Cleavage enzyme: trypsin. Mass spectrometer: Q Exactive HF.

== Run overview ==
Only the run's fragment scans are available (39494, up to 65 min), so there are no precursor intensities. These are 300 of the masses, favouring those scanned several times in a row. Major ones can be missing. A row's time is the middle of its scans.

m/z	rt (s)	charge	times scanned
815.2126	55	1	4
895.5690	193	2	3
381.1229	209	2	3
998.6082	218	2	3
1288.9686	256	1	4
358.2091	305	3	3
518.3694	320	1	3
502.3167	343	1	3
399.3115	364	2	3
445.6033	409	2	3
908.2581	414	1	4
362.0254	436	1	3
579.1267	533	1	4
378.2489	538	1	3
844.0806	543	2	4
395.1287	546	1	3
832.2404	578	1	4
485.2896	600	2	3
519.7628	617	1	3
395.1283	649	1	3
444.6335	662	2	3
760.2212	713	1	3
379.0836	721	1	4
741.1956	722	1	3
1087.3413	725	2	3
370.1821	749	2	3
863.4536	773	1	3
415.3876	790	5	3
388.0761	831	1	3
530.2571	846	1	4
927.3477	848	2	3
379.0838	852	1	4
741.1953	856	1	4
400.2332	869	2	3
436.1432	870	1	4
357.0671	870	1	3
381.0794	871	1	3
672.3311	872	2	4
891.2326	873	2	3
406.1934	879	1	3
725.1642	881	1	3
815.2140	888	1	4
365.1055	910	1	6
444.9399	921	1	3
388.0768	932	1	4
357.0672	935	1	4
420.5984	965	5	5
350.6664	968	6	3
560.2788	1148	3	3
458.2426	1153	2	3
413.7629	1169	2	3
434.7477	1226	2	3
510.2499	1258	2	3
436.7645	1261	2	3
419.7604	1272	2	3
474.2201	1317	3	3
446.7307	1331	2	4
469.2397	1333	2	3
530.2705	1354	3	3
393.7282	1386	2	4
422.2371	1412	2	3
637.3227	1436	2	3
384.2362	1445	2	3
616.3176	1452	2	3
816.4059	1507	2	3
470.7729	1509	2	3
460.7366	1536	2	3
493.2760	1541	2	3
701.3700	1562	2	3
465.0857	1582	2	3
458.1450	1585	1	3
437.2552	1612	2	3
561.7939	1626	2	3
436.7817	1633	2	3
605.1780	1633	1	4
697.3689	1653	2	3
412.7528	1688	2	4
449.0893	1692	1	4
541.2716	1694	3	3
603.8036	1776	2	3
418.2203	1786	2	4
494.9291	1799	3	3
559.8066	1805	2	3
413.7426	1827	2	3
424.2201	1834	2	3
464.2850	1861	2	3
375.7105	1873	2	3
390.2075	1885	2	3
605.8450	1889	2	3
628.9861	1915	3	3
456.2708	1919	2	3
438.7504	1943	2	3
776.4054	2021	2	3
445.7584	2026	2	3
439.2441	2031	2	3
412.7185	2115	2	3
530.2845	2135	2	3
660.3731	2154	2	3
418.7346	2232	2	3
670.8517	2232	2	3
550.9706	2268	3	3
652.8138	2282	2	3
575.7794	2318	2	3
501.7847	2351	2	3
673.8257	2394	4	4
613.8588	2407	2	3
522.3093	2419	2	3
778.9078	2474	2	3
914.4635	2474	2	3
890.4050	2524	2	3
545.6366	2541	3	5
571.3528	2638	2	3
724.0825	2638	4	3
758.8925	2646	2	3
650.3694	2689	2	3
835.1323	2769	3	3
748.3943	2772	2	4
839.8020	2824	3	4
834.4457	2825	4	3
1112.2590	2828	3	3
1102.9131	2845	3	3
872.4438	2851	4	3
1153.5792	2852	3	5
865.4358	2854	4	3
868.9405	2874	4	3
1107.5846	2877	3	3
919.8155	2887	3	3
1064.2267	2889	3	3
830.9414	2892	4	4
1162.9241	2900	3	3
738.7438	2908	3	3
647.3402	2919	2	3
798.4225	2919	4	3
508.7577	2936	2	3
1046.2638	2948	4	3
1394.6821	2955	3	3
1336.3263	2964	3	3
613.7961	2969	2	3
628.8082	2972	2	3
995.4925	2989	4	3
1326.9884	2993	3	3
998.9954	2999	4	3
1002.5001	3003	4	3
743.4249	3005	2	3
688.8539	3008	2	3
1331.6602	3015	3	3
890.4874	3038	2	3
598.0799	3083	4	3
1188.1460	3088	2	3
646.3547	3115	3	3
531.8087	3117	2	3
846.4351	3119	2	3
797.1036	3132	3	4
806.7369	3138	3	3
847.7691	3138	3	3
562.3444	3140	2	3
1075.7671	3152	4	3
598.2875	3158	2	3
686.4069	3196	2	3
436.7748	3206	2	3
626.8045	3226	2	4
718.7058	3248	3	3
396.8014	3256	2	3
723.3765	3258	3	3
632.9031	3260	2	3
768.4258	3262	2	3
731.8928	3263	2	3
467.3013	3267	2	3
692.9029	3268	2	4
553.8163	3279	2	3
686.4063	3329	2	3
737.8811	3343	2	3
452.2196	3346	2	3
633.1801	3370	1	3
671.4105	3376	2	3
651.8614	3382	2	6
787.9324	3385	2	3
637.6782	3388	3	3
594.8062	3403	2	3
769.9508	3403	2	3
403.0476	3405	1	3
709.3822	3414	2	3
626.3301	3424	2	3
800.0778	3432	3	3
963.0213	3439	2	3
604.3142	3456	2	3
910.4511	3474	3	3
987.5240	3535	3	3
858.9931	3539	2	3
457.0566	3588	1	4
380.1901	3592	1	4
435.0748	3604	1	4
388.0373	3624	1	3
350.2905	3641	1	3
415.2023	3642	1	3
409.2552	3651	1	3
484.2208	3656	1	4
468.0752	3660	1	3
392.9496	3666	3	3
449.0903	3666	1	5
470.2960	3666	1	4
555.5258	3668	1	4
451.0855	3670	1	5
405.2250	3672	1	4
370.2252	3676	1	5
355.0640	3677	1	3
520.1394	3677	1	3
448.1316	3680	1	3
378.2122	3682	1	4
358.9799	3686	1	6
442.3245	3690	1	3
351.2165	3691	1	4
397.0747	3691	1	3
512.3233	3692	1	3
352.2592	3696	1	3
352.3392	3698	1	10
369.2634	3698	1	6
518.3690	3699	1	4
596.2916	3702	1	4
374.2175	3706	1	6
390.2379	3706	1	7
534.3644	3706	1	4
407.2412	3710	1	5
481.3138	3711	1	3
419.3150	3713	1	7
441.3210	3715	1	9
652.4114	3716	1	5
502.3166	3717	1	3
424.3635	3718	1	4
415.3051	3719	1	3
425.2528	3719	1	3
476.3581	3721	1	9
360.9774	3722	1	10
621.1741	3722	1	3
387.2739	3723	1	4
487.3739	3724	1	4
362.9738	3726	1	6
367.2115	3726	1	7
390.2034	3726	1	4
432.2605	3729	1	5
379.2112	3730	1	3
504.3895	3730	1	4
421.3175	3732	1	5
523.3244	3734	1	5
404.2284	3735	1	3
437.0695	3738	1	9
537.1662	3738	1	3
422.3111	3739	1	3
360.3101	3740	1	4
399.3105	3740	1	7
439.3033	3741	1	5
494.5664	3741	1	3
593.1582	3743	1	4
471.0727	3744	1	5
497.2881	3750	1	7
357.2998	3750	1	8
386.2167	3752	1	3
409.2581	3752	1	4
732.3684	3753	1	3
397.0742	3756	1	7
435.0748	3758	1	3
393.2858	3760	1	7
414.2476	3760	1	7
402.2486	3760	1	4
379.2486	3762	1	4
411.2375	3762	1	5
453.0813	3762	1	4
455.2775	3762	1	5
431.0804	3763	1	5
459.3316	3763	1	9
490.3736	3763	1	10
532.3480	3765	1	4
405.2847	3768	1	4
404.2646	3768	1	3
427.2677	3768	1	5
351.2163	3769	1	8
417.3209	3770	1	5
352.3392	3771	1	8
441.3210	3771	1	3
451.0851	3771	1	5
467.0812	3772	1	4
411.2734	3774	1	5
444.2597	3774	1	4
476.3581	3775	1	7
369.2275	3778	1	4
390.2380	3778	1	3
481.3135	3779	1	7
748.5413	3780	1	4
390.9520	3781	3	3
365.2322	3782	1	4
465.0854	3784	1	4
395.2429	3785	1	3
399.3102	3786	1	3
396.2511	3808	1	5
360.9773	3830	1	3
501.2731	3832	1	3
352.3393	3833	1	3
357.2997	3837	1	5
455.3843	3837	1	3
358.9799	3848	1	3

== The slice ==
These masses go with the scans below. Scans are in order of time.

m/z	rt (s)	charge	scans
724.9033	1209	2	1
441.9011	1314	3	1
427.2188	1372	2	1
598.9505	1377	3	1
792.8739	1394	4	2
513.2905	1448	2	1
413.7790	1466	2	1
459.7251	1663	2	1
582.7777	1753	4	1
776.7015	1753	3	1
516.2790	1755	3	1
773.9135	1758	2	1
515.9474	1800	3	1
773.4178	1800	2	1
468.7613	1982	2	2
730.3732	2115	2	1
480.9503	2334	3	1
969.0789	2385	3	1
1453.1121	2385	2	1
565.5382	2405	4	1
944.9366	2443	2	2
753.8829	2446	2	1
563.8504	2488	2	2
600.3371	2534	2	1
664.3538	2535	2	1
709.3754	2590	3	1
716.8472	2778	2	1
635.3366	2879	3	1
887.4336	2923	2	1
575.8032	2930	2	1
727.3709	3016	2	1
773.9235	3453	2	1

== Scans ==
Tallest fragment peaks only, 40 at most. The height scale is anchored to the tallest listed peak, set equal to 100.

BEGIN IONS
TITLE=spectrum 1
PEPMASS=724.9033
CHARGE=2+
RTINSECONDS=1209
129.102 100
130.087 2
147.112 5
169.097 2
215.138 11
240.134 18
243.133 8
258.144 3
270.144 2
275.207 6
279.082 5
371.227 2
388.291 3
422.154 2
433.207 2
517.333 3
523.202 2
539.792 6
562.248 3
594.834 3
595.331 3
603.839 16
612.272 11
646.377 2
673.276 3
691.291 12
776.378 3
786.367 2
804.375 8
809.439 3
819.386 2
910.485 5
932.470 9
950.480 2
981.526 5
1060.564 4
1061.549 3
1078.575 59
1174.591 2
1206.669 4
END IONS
Peak labels: y1-18 at 129.102, y9 at 1078.575, internal-EK-18 at 240.134, y10^2+ at 603.839, internal-PATYEE at 691.291, a2 at 215.138, b8 at 932.470, b2 at 243.133, y9^2+ at 539.792, y2 at 275.207, y1 at 147.112, y8 at 981.526, y7 at 910.485, y10 at 1206.669, y9-18 at 1060.564, y9-17 at 1061.549, y10-17^2+ at 595.331, internal-PATYE at 562.248, internal-EK at 258.144, y3 at 388.291, y6 at 809.439, y10-18^2+ at 594.834, y4 at 517.333, internal-PAT at 270.144, y1-17 at 130.087, y5 at 646.377, b10 at 1174.591, internal-PA at 169.097, internal-TYEE at 523.202, internal-PATY at 433.207, b3 at 371.227, internal-YEE at 422.154
Proposed peptide: LEKPATYEEIKK
Certainty: almost certain, 99%

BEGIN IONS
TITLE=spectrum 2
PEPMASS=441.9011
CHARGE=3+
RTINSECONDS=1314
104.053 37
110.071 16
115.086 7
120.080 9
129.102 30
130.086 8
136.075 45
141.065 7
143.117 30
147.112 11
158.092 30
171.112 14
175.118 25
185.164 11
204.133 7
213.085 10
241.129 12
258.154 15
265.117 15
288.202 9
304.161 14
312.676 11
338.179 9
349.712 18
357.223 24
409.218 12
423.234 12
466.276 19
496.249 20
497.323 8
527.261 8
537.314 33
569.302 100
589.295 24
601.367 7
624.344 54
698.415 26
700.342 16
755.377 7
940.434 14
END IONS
Peak labels: b5 at 569.302, y5 at 624.344, imm(Y) at 136.075, imm(M) at 104.053, y4 at 537.314, y1-18 at 129.102, b3 at 357.223, b10^2+ at 589.295, y3 at 466.276, b6 at 700.342, b2 at 258.154, y5-17^2+ at 304.161, b2-17 at 241.129, y5^2+ at 312.676, y1 at 147.112, internal-PD at 213.085, y1-17 at 130.086, y6 at 755.377
Proposed peptide: TRVPDMSAYRK
Certainty: almost certain, 99%

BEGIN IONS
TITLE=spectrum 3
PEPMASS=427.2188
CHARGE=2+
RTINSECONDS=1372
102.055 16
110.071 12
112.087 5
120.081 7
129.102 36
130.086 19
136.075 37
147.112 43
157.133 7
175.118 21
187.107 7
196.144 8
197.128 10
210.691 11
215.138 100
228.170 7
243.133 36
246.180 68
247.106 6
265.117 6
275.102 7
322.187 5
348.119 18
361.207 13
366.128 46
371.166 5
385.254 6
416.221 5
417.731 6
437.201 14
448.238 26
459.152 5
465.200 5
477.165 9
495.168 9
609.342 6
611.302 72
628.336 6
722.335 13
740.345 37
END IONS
Peak labels: a2 at 215.138, y5 at 611.302, y2 at 246.180, internal-YSD at 366.128, y1 at 147.112, imm(Y) at 136.075, y6 at 740.345, y1-18 at 129.102, b2 at 243.133, y4 at 448.238, y1-17 at 130.086, internal-YSD-18 at 348.119, imm(E) at 102.055, y6-18 at 722.335, y3 at 361.207, internal-EYSD at 495.168, y2-18 at 228.170, internal-YSDV at 465.200
Proposed peptide: LEYSDVK
Certainty: almost certain, 99%

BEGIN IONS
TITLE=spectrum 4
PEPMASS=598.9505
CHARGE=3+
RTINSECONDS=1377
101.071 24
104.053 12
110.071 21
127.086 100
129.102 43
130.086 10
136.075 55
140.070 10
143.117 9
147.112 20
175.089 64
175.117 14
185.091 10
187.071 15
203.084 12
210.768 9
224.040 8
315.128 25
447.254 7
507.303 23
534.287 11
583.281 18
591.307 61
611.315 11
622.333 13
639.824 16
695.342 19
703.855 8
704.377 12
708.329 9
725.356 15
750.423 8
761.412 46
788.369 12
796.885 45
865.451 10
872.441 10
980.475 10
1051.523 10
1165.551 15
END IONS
Peak labels: a2 at 175.089, y14^2+ at 796.885, y1-18 at 129.102, internal-GEQ at 315.128, imm(Q) at 101.071, y4 at 507.303, y1 at 147.112, y12-17^2+ at 695.342, y10^2+ at 583.281, y11^2+ at 639.824, y10 at 1165.551, y5 at 622.333, imm(M) at 104.053, y14-17^2+ at 788.369, b2 at 203.084, y1-17 at 130.086, y9 at 1051.523, y8 at 980.475, y7 at 865.451, y12^2+ at 703.855, y6 at 750.423
Proposed peptide: AMGEQLNADDKDGFRK
Certainty: almost certain, 99%

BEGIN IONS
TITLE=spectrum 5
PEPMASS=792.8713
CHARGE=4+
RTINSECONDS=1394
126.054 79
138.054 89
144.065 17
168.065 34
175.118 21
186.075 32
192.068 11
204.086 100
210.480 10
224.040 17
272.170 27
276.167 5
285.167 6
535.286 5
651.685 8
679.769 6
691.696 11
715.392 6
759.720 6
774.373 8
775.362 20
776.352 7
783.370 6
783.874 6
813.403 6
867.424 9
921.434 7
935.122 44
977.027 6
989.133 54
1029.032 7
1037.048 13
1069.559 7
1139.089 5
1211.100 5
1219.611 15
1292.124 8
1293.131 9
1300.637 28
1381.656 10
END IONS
Peak labels: -
Proposed peptide: unknown

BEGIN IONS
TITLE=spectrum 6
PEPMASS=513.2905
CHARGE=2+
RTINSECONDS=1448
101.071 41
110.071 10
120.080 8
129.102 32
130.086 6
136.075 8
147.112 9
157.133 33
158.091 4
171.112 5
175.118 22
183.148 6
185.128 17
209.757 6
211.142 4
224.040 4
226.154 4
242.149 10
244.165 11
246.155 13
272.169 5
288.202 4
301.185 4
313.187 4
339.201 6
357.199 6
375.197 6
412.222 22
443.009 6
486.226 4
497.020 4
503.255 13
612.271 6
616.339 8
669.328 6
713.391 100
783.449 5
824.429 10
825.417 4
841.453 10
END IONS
Peak labels: y6 at 713.391, imm(Q) at 101.071, a2 at 157.133, y7-18^2+ at 412.222, y1 at 175.118, b2 at 185.128, y4 at 503.255, y2 at 246.155, y7 at 841.453, y7-17 at 824.429, internal-LQ at 242.149, y5 at 616.339, y3 at 375.197, y6^2+ at 357.199, internal-PI-28 at 183.148, internal-LQP at 339.201, y1-17 at 158.091, y4-17 at 486.226, internal-PI at 211.142, b3 at 313.187
Proposed peptide: ALQPIQEAR
Certainty: almost certain, 99%

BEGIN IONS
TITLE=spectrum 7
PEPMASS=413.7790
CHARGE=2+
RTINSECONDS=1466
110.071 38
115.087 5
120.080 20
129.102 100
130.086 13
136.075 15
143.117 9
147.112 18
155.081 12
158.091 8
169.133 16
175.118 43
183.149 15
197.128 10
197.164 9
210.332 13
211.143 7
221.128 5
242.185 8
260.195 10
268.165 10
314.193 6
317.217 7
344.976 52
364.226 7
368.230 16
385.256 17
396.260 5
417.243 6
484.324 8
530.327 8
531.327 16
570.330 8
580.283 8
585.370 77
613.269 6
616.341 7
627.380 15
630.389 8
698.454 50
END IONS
Peak labels: y5 at 585.370, y6 at 698.454, y1 at 175.118, y3 at 385.256, y3-17 at 368.230, y1-17 at 158.091, b2 at 242.185, y4 at 484.324
Proposed peptide: KLTVPLR
Certainty: almost certain, 99%

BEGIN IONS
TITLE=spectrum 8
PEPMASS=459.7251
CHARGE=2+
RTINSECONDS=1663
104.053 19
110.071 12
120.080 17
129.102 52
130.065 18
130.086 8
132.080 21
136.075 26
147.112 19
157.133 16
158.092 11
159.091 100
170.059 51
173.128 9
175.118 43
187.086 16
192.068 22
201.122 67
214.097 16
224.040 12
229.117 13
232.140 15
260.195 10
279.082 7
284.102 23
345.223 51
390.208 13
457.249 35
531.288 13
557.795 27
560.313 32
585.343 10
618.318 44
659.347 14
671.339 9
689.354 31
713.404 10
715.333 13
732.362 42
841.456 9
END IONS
Peak labels: imm(W) at 159.091, y3 at 345.223, y6 at 618.318, y1 at 175.118, y7 at 732.362, b2-17 at 284.102, y2 at 232.140, y7-17 at 715.333, y5 at 531.288, y1-17 at 158.092
Proposed peptide: WNSADLGR
Certainty: highly likely, 95%

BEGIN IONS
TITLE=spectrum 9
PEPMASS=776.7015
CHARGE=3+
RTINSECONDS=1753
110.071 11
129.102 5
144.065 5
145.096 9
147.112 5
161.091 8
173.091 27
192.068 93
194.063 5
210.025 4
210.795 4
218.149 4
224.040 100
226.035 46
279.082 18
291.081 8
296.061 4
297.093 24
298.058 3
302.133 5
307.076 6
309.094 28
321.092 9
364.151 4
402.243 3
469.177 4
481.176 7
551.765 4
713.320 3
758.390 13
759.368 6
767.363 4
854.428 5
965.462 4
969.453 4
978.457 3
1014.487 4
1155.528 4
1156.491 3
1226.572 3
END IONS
Peak labels: b2 at 173.091, imm(H) at 110.071, a2 at 145.096, y7 at 854.428, y1-18 at 129.102, y1 at 147.112, b3 at 302.133, y8 at 969.453, y9 at 1155.528, y2 at 218.149, b11^2+ at 551.765, b10 at 965.462, y13^2+ at 767.363, y17^2+ at 978.457, y10 at 1226.572
Proposed peptide: TAEAGHEVGLHAWDHQGWQAK
Certainty: almost certain, 99%

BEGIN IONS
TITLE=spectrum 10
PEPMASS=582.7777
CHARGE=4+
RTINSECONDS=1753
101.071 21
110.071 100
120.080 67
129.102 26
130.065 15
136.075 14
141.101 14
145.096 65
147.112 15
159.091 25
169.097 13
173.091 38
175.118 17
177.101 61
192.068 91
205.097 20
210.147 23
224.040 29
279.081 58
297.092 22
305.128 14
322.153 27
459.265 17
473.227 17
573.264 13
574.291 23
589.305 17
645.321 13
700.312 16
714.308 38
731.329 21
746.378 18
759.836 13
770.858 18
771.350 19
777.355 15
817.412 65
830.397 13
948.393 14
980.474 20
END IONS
Peak labels: imm(H) at 110.071, a2 at 145.096, b2 at 173.091, y1-18 at 129.102, imm(W) at 159.091, imm(Q) at 101.071, y5 at 589.305, y1 at 147.112, b8-18 at 777.355
Proposed peptide: TAEAGHEVGLHAWDHQGWQAK
Certainty: about even, 60%

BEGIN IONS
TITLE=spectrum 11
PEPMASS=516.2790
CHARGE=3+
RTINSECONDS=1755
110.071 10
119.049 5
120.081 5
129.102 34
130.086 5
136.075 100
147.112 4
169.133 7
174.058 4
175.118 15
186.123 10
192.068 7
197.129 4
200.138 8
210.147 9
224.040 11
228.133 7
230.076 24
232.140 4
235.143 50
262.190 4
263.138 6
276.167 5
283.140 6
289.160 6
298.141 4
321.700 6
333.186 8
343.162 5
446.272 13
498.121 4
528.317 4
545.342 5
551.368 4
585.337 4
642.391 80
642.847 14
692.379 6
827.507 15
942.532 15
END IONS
Peak labels: imm(Y) at 136.075, y6 at 642.391, a2 at 235.143, internal-DN at 230.076, y9 at 942.532, y1 at 175.118, y8 at 827.507, y12^2+ at 642.847, y4 at 446.272, internal-GK at 186.123, y3 at 333.186, internal-NL-28 at 200.138, internal-NL at 228.133, internal-PV-28 at 169.133, y6^2+ at 321.700, b2 at 263.138, y13^2+ at 692.379, internal-DNL at 343.162, y5 at 545.342, y11^2+ at 585.337, internal-PV at 197.129, y10^2+ at 528.317, y2 at 232.140
Proposed peptide: YVDNLDGKPVLTGR
Certainty: almost certain, 99%

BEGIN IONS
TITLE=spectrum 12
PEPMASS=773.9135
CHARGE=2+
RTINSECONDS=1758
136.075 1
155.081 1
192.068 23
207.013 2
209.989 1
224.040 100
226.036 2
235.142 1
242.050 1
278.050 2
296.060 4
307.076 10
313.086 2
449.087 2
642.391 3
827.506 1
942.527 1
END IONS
The same neutral mass as scan 11, at another charge and at about the same time. Recurring here: that scan's y6, y8 and y9.
Peak labels: y6 at 642.391, y9 at 942.527, a2 at 235.142, imm(Y) at 136.075, y8 at 827.506
Proposed peptide: YVDNLDGKPVLTGR
Certainty: about even, 60%

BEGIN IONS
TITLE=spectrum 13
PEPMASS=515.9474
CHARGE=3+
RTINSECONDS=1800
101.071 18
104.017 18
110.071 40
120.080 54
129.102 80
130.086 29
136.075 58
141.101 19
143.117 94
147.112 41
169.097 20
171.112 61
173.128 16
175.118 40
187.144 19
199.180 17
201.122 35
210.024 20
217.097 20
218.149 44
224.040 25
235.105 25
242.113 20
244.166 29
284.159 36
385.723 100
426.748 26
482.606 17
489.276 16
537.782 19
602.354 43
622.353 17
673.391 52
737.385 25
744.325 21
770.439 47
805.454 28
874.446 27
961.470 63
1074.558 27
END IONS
Peak labels: a2 at 143.117, y1-18 at 129.102, y9 at 961.470, b2 at 171.112, imm(Y) at 136.075, y2 at 218.149, y1 at 147.112, imm(H) at 110.071, y2-17 at 201.122, y1-17 at 130.086, y10 at 1074.558, y8 at 874.446, y7 at 737.385, y10^2+ at 537.782, y6 at 622.353
Proposed peptide: VASTIISHDAGYIAK
Certainty: almost certain, 99%

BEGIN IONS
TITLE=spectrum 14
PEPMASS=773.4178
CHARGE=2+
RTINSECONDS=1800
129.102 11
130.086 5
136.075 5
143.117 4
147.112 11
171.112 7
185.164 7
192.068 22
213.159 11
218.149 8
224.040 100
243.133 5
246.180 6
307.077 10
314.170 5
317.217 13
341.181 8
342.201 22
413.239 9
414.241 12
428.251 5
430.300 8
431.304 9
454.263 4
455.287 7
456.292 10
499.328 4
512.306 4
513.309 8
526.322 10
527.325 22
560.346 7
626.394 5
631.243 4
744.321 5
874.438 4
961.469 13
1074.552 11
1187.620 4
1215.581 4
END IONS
Same neutral mass as scan 13, in a different charge state and at about the same time. The peaks in common include scan 13's b2, y1, y2, y8, y9 and y10.
Peak labels: y9 at 961.469, y1 at 147.112, y1-18 at 129.102, y10 at 1074.552, y2 at 218.149, b4-18 at 341.181, b2 at 171.112, imm(Y) at 136.075, y1-17 at 130.086, y8 at 874.438, a2 at 143.117, b5-18 at 454.263
Proposed peptide: VASTIISHDAGYIAK
Certainty: almost certain, 99%

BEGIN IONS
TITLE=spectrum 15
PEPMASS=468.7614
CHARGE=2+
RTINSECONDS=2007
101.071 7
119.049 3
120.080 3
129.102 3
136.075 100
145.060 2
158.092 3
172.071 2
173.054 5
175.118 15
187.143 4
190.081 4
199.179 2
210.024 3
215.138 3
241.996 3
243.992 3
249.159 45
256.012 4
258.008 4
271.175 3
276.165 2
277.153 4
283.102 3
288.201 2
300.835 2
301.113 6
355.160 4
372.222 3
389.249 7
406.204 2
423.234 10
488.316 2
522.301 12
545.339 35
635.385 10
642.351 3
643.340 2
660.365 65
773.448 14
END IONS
Peak labels: imm(Y) at 136.075, y6 at 660.365, a2 at 249.159, y5 at 545.339, y1 at 175.118, y7 at 773.448, y3 at 389.249, internal-DG at 173.054, b2 at 277.153, internal-TI-28 at 187.143, y2-17 at 271.175, internal-TI at 215.138, y6-18 at 642.351, y1-17 at 158.092, y3-17 at 372.222, y6-17 at 643.340, y2 at 288.201, y4 at 488.316, internal-DG-28 at 145.060
Proposed peptide: YLDGVTIR
Certainty: almost certain, 98%

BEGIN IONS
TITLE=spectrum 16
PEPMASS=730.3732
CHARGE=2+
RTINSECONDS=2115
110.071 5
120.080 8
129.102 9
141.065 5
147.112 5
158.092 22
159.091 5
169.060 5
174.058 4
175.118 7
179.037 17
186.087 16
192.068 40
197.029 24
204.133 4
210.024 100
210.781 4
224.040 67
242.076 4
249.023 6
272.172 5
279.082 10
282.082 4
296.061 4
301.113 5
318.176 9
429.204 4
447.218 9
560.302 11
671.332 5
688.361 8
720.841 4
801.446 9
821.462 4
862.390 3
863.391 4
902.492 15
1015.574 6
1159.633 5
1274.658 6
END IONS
Peak labels: a2 at 158.092, b2 at 186.087, y8 at 902.492, y5 at 560.302, y7 at 801.446, y1-18 at 129.102, y3 at 318.176, y4 at 447.218, y6 at 688.361, y12 at 1274.658, y9 at 1015.574, b2-17 at 169.060, b3 at 301.113, y11 at 1159.633, y1 at 147.112, y6-17 at 671.332, y2 at 204.133, y4-18 at 429.204
Proposed peptide: NADGSLTLQLENGK
Certainty: almost certain, 99%

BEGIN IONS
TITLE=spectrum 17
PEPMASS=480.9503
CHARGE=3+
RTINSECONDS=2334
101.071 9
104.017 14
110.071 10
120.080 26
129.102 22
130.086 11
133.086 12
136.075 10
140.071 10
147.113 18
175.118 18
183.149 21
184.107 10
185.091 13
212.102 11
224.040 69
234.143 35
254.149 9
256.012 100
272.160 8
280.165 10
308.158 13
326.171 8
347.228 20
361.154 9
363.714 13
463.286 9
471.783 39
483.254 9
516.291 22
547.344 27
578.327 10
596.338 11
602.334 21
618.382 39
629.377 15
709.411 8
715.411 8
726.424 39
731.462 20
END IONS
Peak labels: y6 at 726.424, y4 at 516.291, b6 at 602.334, y1 at 175.118, y5 at 629.377, y6^2+ at 363.714, b9^2+ at 463.286, y6-17 at 709.411, b7 at 715.411
Proposed peptide: KLTGMAIPLNNLR
Certainty: highly likely, 90%
Probable co-eluting peptide: QTLASILSK (2+, m/z 480.79): y1 at 147.113, y2 at 234.143, y3 at 347.228, y5 at 547.344, y6 at 618.382, y7 at 731.462

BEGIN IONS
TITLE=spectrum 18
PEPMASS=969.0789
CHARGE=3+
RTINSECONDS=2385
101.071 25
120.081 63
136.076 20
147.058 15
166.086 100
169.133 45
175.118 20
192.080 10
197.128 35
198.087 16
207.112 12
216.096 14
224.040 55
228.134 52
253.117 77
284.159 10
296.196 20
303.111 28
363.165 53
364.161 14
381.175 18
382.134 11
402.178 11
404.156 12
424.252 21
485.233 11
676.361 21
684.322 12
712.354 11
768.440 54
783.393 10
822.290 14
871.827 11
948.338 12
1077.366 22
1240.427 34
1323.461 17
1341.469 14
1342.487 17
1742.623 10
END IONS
Peak labels: y1 at 166.086, y2 at 253.117, imm(F) at 120.081, y3-18 at 363.165, internal-QV at 228.134, internal-PV-28 at 169.133, internal-PV at 197.128, b10 at 1240.427, internal-C[+71.0371]Q at 303.111, imm(Q) at 101.071, b9 at 1077.366, internal-PVVQ at 424.252, y6 at 676.361, imm(Y) at 136.076, internal-PVV at 296.196, y3 at 381.175, b11-18 at 1323.461, internal-QS-18 at 198.087, internal-QS at 216.096, b11 at 1341.469, b13^2+ at 822.290, b8 at 948.338, internal-TC[+71.0371]Q at 404.156, internal-C[+71.0371]QV at 402.178, internal-HDE at 382.134, b14^2+ at 871.827, b14 at 1742.623, internal-SPV at 284.159
Proposed peptide: SDEYNSHDEYTC[+71.0371]QVAQGSGSPVVQSF
Certainty: highly likely, 90%

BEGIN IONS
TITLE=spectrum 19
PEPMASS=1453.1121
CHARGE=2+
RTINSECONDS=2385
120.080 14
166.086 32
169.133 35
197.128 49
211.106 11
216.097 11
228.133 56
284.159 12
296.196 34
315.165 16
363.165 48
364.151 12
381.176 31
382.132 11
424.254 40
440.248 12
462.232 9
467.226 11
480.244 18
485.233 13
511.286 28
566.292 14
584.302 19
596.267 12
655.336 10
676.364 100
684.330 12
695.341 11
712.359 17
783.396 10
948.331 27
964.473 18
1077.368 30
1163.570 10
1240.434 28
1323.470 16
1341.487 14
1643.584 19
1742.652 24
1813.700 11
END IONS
Same neutral mass as scan 18, in a different charge state and at about the same time. Shared peaks include that scan's b8, b9, b10, b11, b14, y1, y3 and y6.
Peak labels: y6 at 676.364, internal-QV at 228.133, internal-PV at 197.128, y3-18 at 363.165, internal-PVVQ at 424.254, internal-PV-28 at 169.133, internal-PVV at 296.196, y1 at 166.086, y3 at 381.176, b9 at 1077.368, b10 at 1240.434, internal-PVVQS at 511.286, b8 at 948.331, b14 at 1742.652, b13 at 1643.584, y4 at 480.244, y10 at 964.473, internal-VQS at 315.165, b11-18 at 1323.470, imm(F) at 120.080, b11 at 1341.487, y3-17 at 364.151, internal-SPV at 284.159, internal-QS at 216.097, internal-HDE at 382.132, b15 at 1813.700, y12 at 1163.570, y4-18 at 462.232
Proposed peptide: SDEYNSHDEYTC[+71.0371]QVAQGSGSPVVQSF
Certainty: highly likely, 90%

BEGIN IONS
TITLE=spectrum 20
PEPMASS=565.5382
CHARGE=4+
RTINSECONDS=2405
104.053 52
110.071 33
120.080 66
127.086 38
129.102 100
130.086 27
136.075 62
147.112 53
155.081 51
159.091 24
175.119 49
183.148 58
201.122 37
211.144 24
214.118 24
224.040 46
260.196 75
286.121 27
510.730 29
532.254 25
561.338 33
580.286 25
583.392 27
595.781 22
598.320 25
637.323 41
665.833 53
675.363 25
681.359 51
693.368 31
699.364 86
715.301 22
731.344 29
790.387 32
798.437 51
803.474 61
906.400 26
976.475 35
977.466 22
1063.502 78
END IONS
Peak labels: y1-18 at 129.102, b7 at 699.364, y9 at 1063.502, y2 at 260.196, internal-PL-28 at 183.148, y1 at 147.112, y12^2+ at 665.833, imm(M) at 104.053, b8 at 798.437, internal-GP at 155.081, b7-18 at 681.359, y11^2+ at 637.323, internal-GP-28 at 127.086, internal-TV at 201.122, y8 at 976.475, y7 at 790.387, internal-MGP at 286.121, y1-17 at 130.086, y10-17^2+ at 580.286, b6 at 598.320, y9^2+ at 532.254, y6 at 675.363, internal-PL at 211.144, imm(W) at 159.091
Proposed peptide: TGKPVDTVMGPLSWDDKGDLK
Certainty: almost certain, 99%

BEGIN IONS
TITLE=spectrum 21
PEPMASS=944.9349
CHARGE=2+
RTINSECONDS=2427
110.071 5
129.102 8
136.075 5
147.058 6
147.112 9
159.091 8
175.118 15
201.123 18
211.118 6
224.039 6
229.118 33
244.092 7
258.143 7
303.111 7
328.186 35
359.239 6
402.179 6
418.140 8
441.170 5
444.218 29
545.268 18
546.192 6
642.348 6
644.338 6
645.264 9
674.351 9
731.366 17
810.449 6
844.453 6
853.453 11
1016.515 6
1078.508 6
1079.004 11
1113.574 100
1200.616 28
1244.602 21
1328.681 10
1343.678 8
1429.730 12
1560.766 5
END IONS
Peak labels: y10 at 1113.574, y11 at 1244.602, y1 at 175.118, y8 at 853.453, b5 at 645.264, b3 at 418.140, y12 at 1343.678, b2 at 244.092, y3 at 359.239, b4 at 546.192, internal-C[+71.0371]QV at 402.179, y9 at 1016.515, y6 at 642.348, imm(Y) at 136.075
Proposed peptide: NEC[+71.0371]QVMPYPNPADIAR
Certainty: highly likely, 90%

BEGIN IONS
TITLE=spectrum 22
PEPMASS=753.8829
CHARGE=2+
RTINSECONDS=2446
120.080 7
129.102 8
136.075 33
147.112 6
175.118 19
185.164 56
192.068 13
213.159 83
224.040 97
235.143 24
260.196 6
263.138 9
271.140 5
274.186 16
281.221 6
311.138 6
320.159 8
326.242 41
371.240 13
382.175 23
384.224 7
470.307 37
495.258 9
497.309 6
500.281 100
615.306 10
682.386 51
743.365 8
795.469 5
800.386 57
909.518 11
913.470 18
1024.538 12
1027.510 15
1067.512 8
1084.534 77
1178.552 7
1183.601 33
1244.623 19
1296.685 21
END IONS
Peak labels: y6 at 682.386, y4 at 470.307, imm(Y) at 136.075, a2 at 235.143, y11 at 1244.623, y1 at 175.118, y2 at 274.186, y3 at 371.240, y9 at 1024.538, y8 at 909.518, b2 at 263.138, b3 at 320.159, y7 at 795.469
Proposed peptide: VYGYDNIPDVPVR
Certainty: almost certain, 99%

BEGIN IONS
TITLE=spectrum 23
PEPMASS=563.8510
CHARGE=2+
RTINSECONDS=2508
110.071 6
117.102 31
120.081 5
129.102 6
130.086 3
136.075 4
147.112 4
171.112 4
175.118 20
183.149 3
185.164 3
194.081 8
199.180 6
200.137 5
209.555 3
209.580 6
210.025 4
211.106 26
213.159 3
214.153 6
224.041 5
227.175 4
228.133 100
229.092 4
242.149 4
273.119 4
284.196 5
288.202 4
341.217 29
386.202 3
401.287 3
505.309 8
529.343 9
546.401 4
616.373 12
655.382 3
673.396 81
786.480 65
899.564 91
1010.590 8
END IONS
Peak labels: b2 at 228.133, y9 at 899.564, y7 at 673.396, y8 at 786.480, b3 at 341.217, b2-17 at 211.106, y1 at 175.118, y6 at 616.373, y5 at 529.343, y10-18^2+ at 505.309, y10-17 at 1010.590, internal-LL-28 at 199.180, internal-QL-28 at 214.153, internal-LLG at 284.196, a2 at 200.137, internal-LL at 227.175, internal-GSGA at 273.119, y2 at 288.202, internal-QL at 242.149, internal-LG at 171.112, y3 at 401.287
Proposed peptide: VQLLGSGAILR
Certainty: almost certain, 99%

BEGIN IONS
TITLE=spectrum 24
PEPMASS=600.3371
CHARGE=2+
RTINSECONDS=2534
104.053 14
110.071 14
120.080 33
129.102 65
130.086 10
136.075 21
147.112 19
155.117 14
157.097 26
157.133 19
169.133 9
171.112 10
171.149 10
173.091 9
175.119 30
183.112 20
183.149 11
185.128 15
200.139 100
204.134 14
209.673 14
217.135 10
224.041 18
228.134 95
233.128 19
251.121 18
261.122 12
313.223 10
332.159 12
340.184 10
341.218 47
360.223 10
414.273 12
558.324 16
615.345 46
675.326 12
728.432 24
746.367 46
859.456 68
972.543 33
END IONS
Peak labels: a3 at 200.139, b3 at 228.134, y7 at 859.456, a2 at 129.102, b4 at 341.218, y6 at 746.367, y8 at 972.543, y1 at 175.119, b2 at 157.097, internal-AI-28 at 157.133, internal-AI at 185.128, y5 at 675.326, internal-VA at 171.112, a4 at 313.223
Proposed peptide: GVAILAEEIER
Certainty: almost certain, 99%

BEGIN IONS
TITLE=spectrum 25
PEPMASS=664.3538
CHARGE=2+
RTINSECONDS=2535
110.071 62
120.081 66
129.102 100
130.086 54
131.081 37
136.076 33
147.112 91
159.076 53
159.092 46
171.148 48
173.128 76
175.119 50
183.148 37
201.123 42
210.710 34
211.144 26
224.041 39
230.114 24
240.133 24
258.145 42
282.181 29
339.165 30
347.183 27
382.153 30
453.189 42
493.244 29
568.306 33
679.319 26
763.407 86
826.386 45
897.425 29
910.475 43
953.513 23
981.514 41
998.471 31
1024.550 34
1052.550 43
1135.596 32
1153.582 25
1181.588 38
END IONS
Peak labels: y1-18 at 129.102, y1 at 147.112, b7 at 763.407, imm(F) at 120.081, y1-17 at 130.086, b8 at 910.475, b10 at 1052.550, y2-18 at 258.145, b9 at 981.514, b11 at 1181.588, a10 at 1024.550, a9 at 953.513
Proposed peptide: (pyro)-QGIRPLDFAAEK
Certainty: highly likely, 90%

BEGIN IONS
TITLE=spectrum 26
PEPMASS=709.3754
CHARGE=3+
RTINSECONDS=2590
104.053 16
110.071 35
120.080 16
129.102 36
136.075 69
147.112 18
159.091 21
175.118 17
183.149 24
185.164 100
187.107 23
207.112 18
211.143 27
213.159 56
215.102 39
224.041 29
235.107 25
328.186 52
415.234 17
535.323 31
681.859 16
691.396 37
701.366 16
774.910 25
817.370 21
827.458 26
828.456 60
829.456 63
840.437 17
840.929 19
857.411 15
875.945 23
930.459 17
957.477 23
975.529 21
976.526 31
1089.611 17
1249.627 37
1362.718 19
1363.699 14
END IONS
Peak labels: a2 at 185.164, imm(Y) at 136.075, b2 at 213.159, y10 at 1249.627, y1-18 at 129.102, y4 at 535.323, y13^2+ at 774.910, y15^2+ at 875.945, y16^2+ at 957.477, imm(W) at 159.091, y11 at 1362.718, y1 at 147.112, y14^2+ at 840.437, imm(M) at 104.053, y11^2+ at 681.859
Proposed peptide: VLYAMSVLGNDWNKPYKK
Certainty: highly likely, 90%

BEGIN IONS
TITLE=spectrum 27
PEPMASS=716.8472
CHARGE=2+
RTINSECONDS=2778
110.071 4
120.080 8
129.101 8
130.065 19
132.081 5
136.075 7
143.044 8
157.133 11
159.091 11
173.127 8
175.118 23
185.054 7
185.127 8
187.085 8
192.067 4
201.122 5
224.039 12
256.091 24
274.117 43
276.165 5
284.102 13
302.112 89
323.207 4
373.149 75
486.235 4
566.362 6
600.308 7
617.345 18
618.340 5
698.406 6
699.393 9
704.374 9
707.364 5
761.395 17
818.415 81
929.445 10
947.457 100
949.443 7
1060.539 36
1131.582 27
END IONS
Peak labels: y9 at 947.457, b2 at 302.112, y8 at 818.415, b3 at 373.149, a2 at 274.117, y10 at 1060.539, y11 at 1131.582, y1 at 175.118, y5 at 617.345, y7 at 761.395, b2-18 at 284.102, imm(W) at 159.091, internal-AI-28 at 157.133, y9-18 at 929.445, y6 at 704.374, internal-AI at 185.127, y2 at 276.165, b4 at 486.235
Proposed peptide: DWAIEGGSPLMTR
Certainty: almost certain, 99%

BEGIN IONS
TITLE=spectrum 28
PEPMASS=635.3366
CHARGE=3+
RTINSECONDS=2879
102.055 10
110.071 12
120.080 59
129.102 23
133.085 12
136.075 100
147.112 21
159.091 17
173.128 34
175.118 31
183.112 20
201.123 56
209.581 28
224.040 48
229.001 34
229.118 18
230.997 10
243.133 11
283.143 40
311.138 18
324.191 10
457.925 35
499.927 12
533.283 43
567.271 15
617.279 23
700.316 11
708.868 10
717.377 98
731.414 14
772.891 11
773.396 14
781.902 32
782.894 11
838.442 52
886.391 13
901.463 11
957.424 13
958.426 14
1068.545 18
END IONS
Peak labels: imm(Y) at 136.075, y11^2+ at 717.377, imm(F) at 120.080, a2 at 201.123, y13^2+ at 838.442, y4 at 533.283, y12^2+ at 781.902, y1 at 175.118, b2 at 229.118, y12-17^2+ at 773.396, internal-IE at 243.133, y12-18^2+ at 772.891, a1 at 102.055, y11-17^2+ at 708.868, b3-18 at 324.191
Proposed peptide: EVIEPIRELYEPFNR
Certainty: highly likely, 90%

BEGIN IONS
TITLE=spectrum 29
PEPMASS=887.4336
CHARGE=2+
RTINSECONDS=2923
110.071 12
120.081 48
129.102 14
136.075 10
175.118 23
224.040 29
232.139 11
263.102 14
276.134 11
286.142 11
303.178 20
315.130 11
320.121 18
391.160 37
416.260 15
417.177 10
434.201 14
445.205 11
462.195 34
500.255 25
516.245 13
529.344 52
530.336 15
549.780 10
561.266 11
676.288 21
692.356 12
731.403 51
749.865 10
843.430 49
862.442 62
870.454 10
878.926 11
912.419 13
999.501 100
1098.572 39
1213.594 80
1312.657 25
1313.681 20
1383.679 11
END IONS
Peak labels: y9 at 999.501, y11 at 1213.594, y8 at 862.442, y5 at 529.344, y7 at 731.403, imm(F) at 120.081, y10 at 1098.572, b4 at 391.160, b5 at 462.195, y9^2+ at 500.255, y12 at 1312.657, y1 at 175.118, b7 at 676.288, y3 at 303.178, internal-GFD at 320.121, y4 at 416.260, a5 at 434.201, internal-FD at 263.102, b9 at 912.419, y13^2+ at 692.356, imm(H) at 110.071, b6 at 561.266, prec-17^2+ at 878.926, y2 at 232.139, b3 at 276.134, y13 at 1383.679, y14^2+ at 749.865, y10^2+ at 549.780
Proposed peptide: AGFDAVDVHMSDLLAGR
Certainty: almost certain, 99%

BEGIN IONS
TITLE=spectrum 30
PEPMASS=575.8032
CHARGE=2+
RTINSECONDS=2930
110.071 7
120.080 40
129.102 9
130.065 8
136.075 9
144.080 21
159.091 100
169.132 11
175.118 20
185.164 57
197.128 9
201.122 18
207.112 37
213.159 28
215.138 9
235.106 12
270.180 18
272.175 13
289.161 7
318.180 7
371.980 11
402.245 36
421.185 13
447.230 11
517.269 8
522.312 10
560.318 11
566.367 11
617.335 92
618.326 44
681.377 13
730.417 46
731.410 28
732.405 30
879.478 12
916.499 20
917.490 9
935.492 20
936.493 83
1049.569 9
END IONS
Peak labels: imm(W) at 159.091, y6 at 617.335, y7 at 730.417, imm(F) at 120.080, a2 at 207.112, y1 at 175.118, y8 at 916.499, b3 at 421.185, b2 at 235.106, y4 at 447.230, y5 at 560.318, internal-LT-18 at 197.128, internal-LT at 215.138
Proposed peptide: SFWLGLTNGR
Certainty: almost certain, 99%
Probable co-eluting peptide: VLGFITDLGGR (2+, m/z 574.33): b2 at 213.159, b3 at 270.180, y3 at 289.161, y4 at 402.245, y5 at 517.269, y9 at 935.492

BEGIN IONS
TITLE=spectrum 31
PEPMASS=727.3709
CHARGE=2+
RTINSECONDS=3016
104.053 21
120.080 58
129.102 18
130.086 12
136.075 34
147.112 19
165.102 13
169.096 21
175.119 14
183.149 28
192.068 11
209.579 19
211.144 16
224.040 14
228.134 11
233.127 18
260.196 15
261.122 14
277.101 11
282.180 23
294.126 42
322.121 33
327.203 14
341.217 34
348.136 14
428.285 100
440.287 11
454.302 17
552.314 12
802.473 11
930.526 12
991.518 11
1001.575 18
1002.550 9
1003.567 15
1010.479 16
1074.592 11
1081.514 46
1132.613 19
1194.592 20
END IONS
Peak labels: y4 at 428.285, imm(F) at 120.080, a2 at 294.126, b2 at 322.121, internal-LP-28 at 183.149, internal-LPA at 282.180, internal-PA at 169.096, imm(M) at 104.053, y10 at 1132.613, y1 at 147.112, y9 at 1001.575, y1-18 at 129.102, internal-LP at 211.144, y2 at 260.196, y1-17 at 130.086, y7 at 802.473
Proposed peptide: FC[+71.0371]MAQNFLPAIK
Certainty: about even, 60%
Alternatives: FC[+71.0371]MAQNFIPAIK, less likely, 30%

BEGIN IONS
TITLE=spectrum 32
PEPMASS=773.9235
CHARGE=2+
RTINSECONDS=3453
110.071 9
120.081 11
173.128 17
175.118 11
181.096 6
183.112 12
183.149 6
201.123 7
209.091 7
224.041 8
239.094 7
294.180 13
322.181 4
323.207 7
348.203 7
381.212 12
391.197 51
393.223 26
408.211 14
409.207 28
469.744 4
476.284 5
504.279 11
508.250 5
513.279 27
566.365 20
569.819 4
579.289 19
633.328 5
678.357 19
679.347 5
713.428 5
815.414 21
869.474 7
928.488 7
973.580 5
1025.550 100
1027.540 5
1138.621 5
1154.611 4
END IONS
Peak labels: y9 at 1025.550, b4-18 at 391.197, b4 at 409.207, y9^2+ at 513.279, y3 at 393.223, y7 at 815.414, y5 at 579.289, y6 at 678.357, internal-LS-28 at 173.128, y7^2+ at 408.211, a3 at 294.180, internal-LS-18 at 183.112, a4 at 381.212, b5-18 at 504.279, imm(F) at 120.081, y1 at 175.118, imm(H) at 110.071, internal-PLH at 348.203, b2 at 209.091, y8 at 928.488, internal-LS at 201.123, b8 at 869.474, a2 at 181.096, y4 at 508.250, y10 at 1138.621, y10^2+ at 569.819, b11 at 1154.611
Proposed peptide: (pyro)-QPLSLPLHVADAFR
Certainty: almost certain, 99%

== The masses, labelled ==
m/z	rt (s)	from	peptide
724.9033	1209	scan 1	LEKPATYEEIKK
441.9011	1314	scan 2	TRVPDMSAYRK
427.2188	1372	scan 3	LEYSDVK
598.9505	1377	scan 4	AMGEQLNADDKDGFRK
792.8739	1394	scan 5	unassigned
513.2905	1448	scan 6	ALQPIQEAR
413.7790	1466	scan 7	KLTVPLR
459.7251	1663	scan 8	WNSADLGR
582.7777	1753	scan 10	TAEAGHEVGLHAWDHQGWQAK (uncertain)
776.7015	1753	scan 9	TAEAGHEVGLHAWDHQGWQAK
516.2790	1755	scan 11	YVDNLDGKPVLTGR
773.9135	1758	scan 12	YVDNLDGKPVLTGR (uncertain)
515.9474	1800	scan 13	VASTIISHDAGYIAK
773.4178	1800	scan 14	VASTIISHDAGYIAK
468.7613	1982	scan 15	YLDGVTIR
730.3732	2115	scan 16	NADGSLTLQLENGK
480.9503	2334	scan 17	KLTGMAIPLNNLR
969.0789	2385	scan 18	SDEYNSHDEYTC[+71.0371]QVAQGSGSPVVQSF
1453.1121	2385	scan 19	SDEYNSHDEYTC[+71.0371]QVAQGSGSPVVQSF
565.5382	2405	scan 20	TGKPVDTVMGPLSWDDKGDLK
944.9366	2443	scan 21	NEC[+71.0371]QVMPYPNPADIAR
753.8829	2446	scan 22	VYGYDNIPDVPVR
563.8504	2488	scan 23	VQLLGSGAILR
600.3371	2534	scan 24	GVAILAEEIER
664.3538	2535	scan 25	(pyro)-QGIRPLDFAAEK
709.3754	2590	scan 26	VLYAMSVLGNDWNKPYKK
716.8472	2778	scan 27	DWAIEGGSPLMTR
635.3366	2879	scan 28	EVIEPIRELYEPFNR
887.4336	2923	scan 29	AGFDAVDVHMSDLLAGR
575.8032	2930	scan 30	SFWLGLTNGR
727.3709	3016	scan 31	FC[+71.0371]MAQNFLPAIK (I or L uncertain)
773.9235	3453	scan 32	(pyro)-QPLSLPLHVADAFR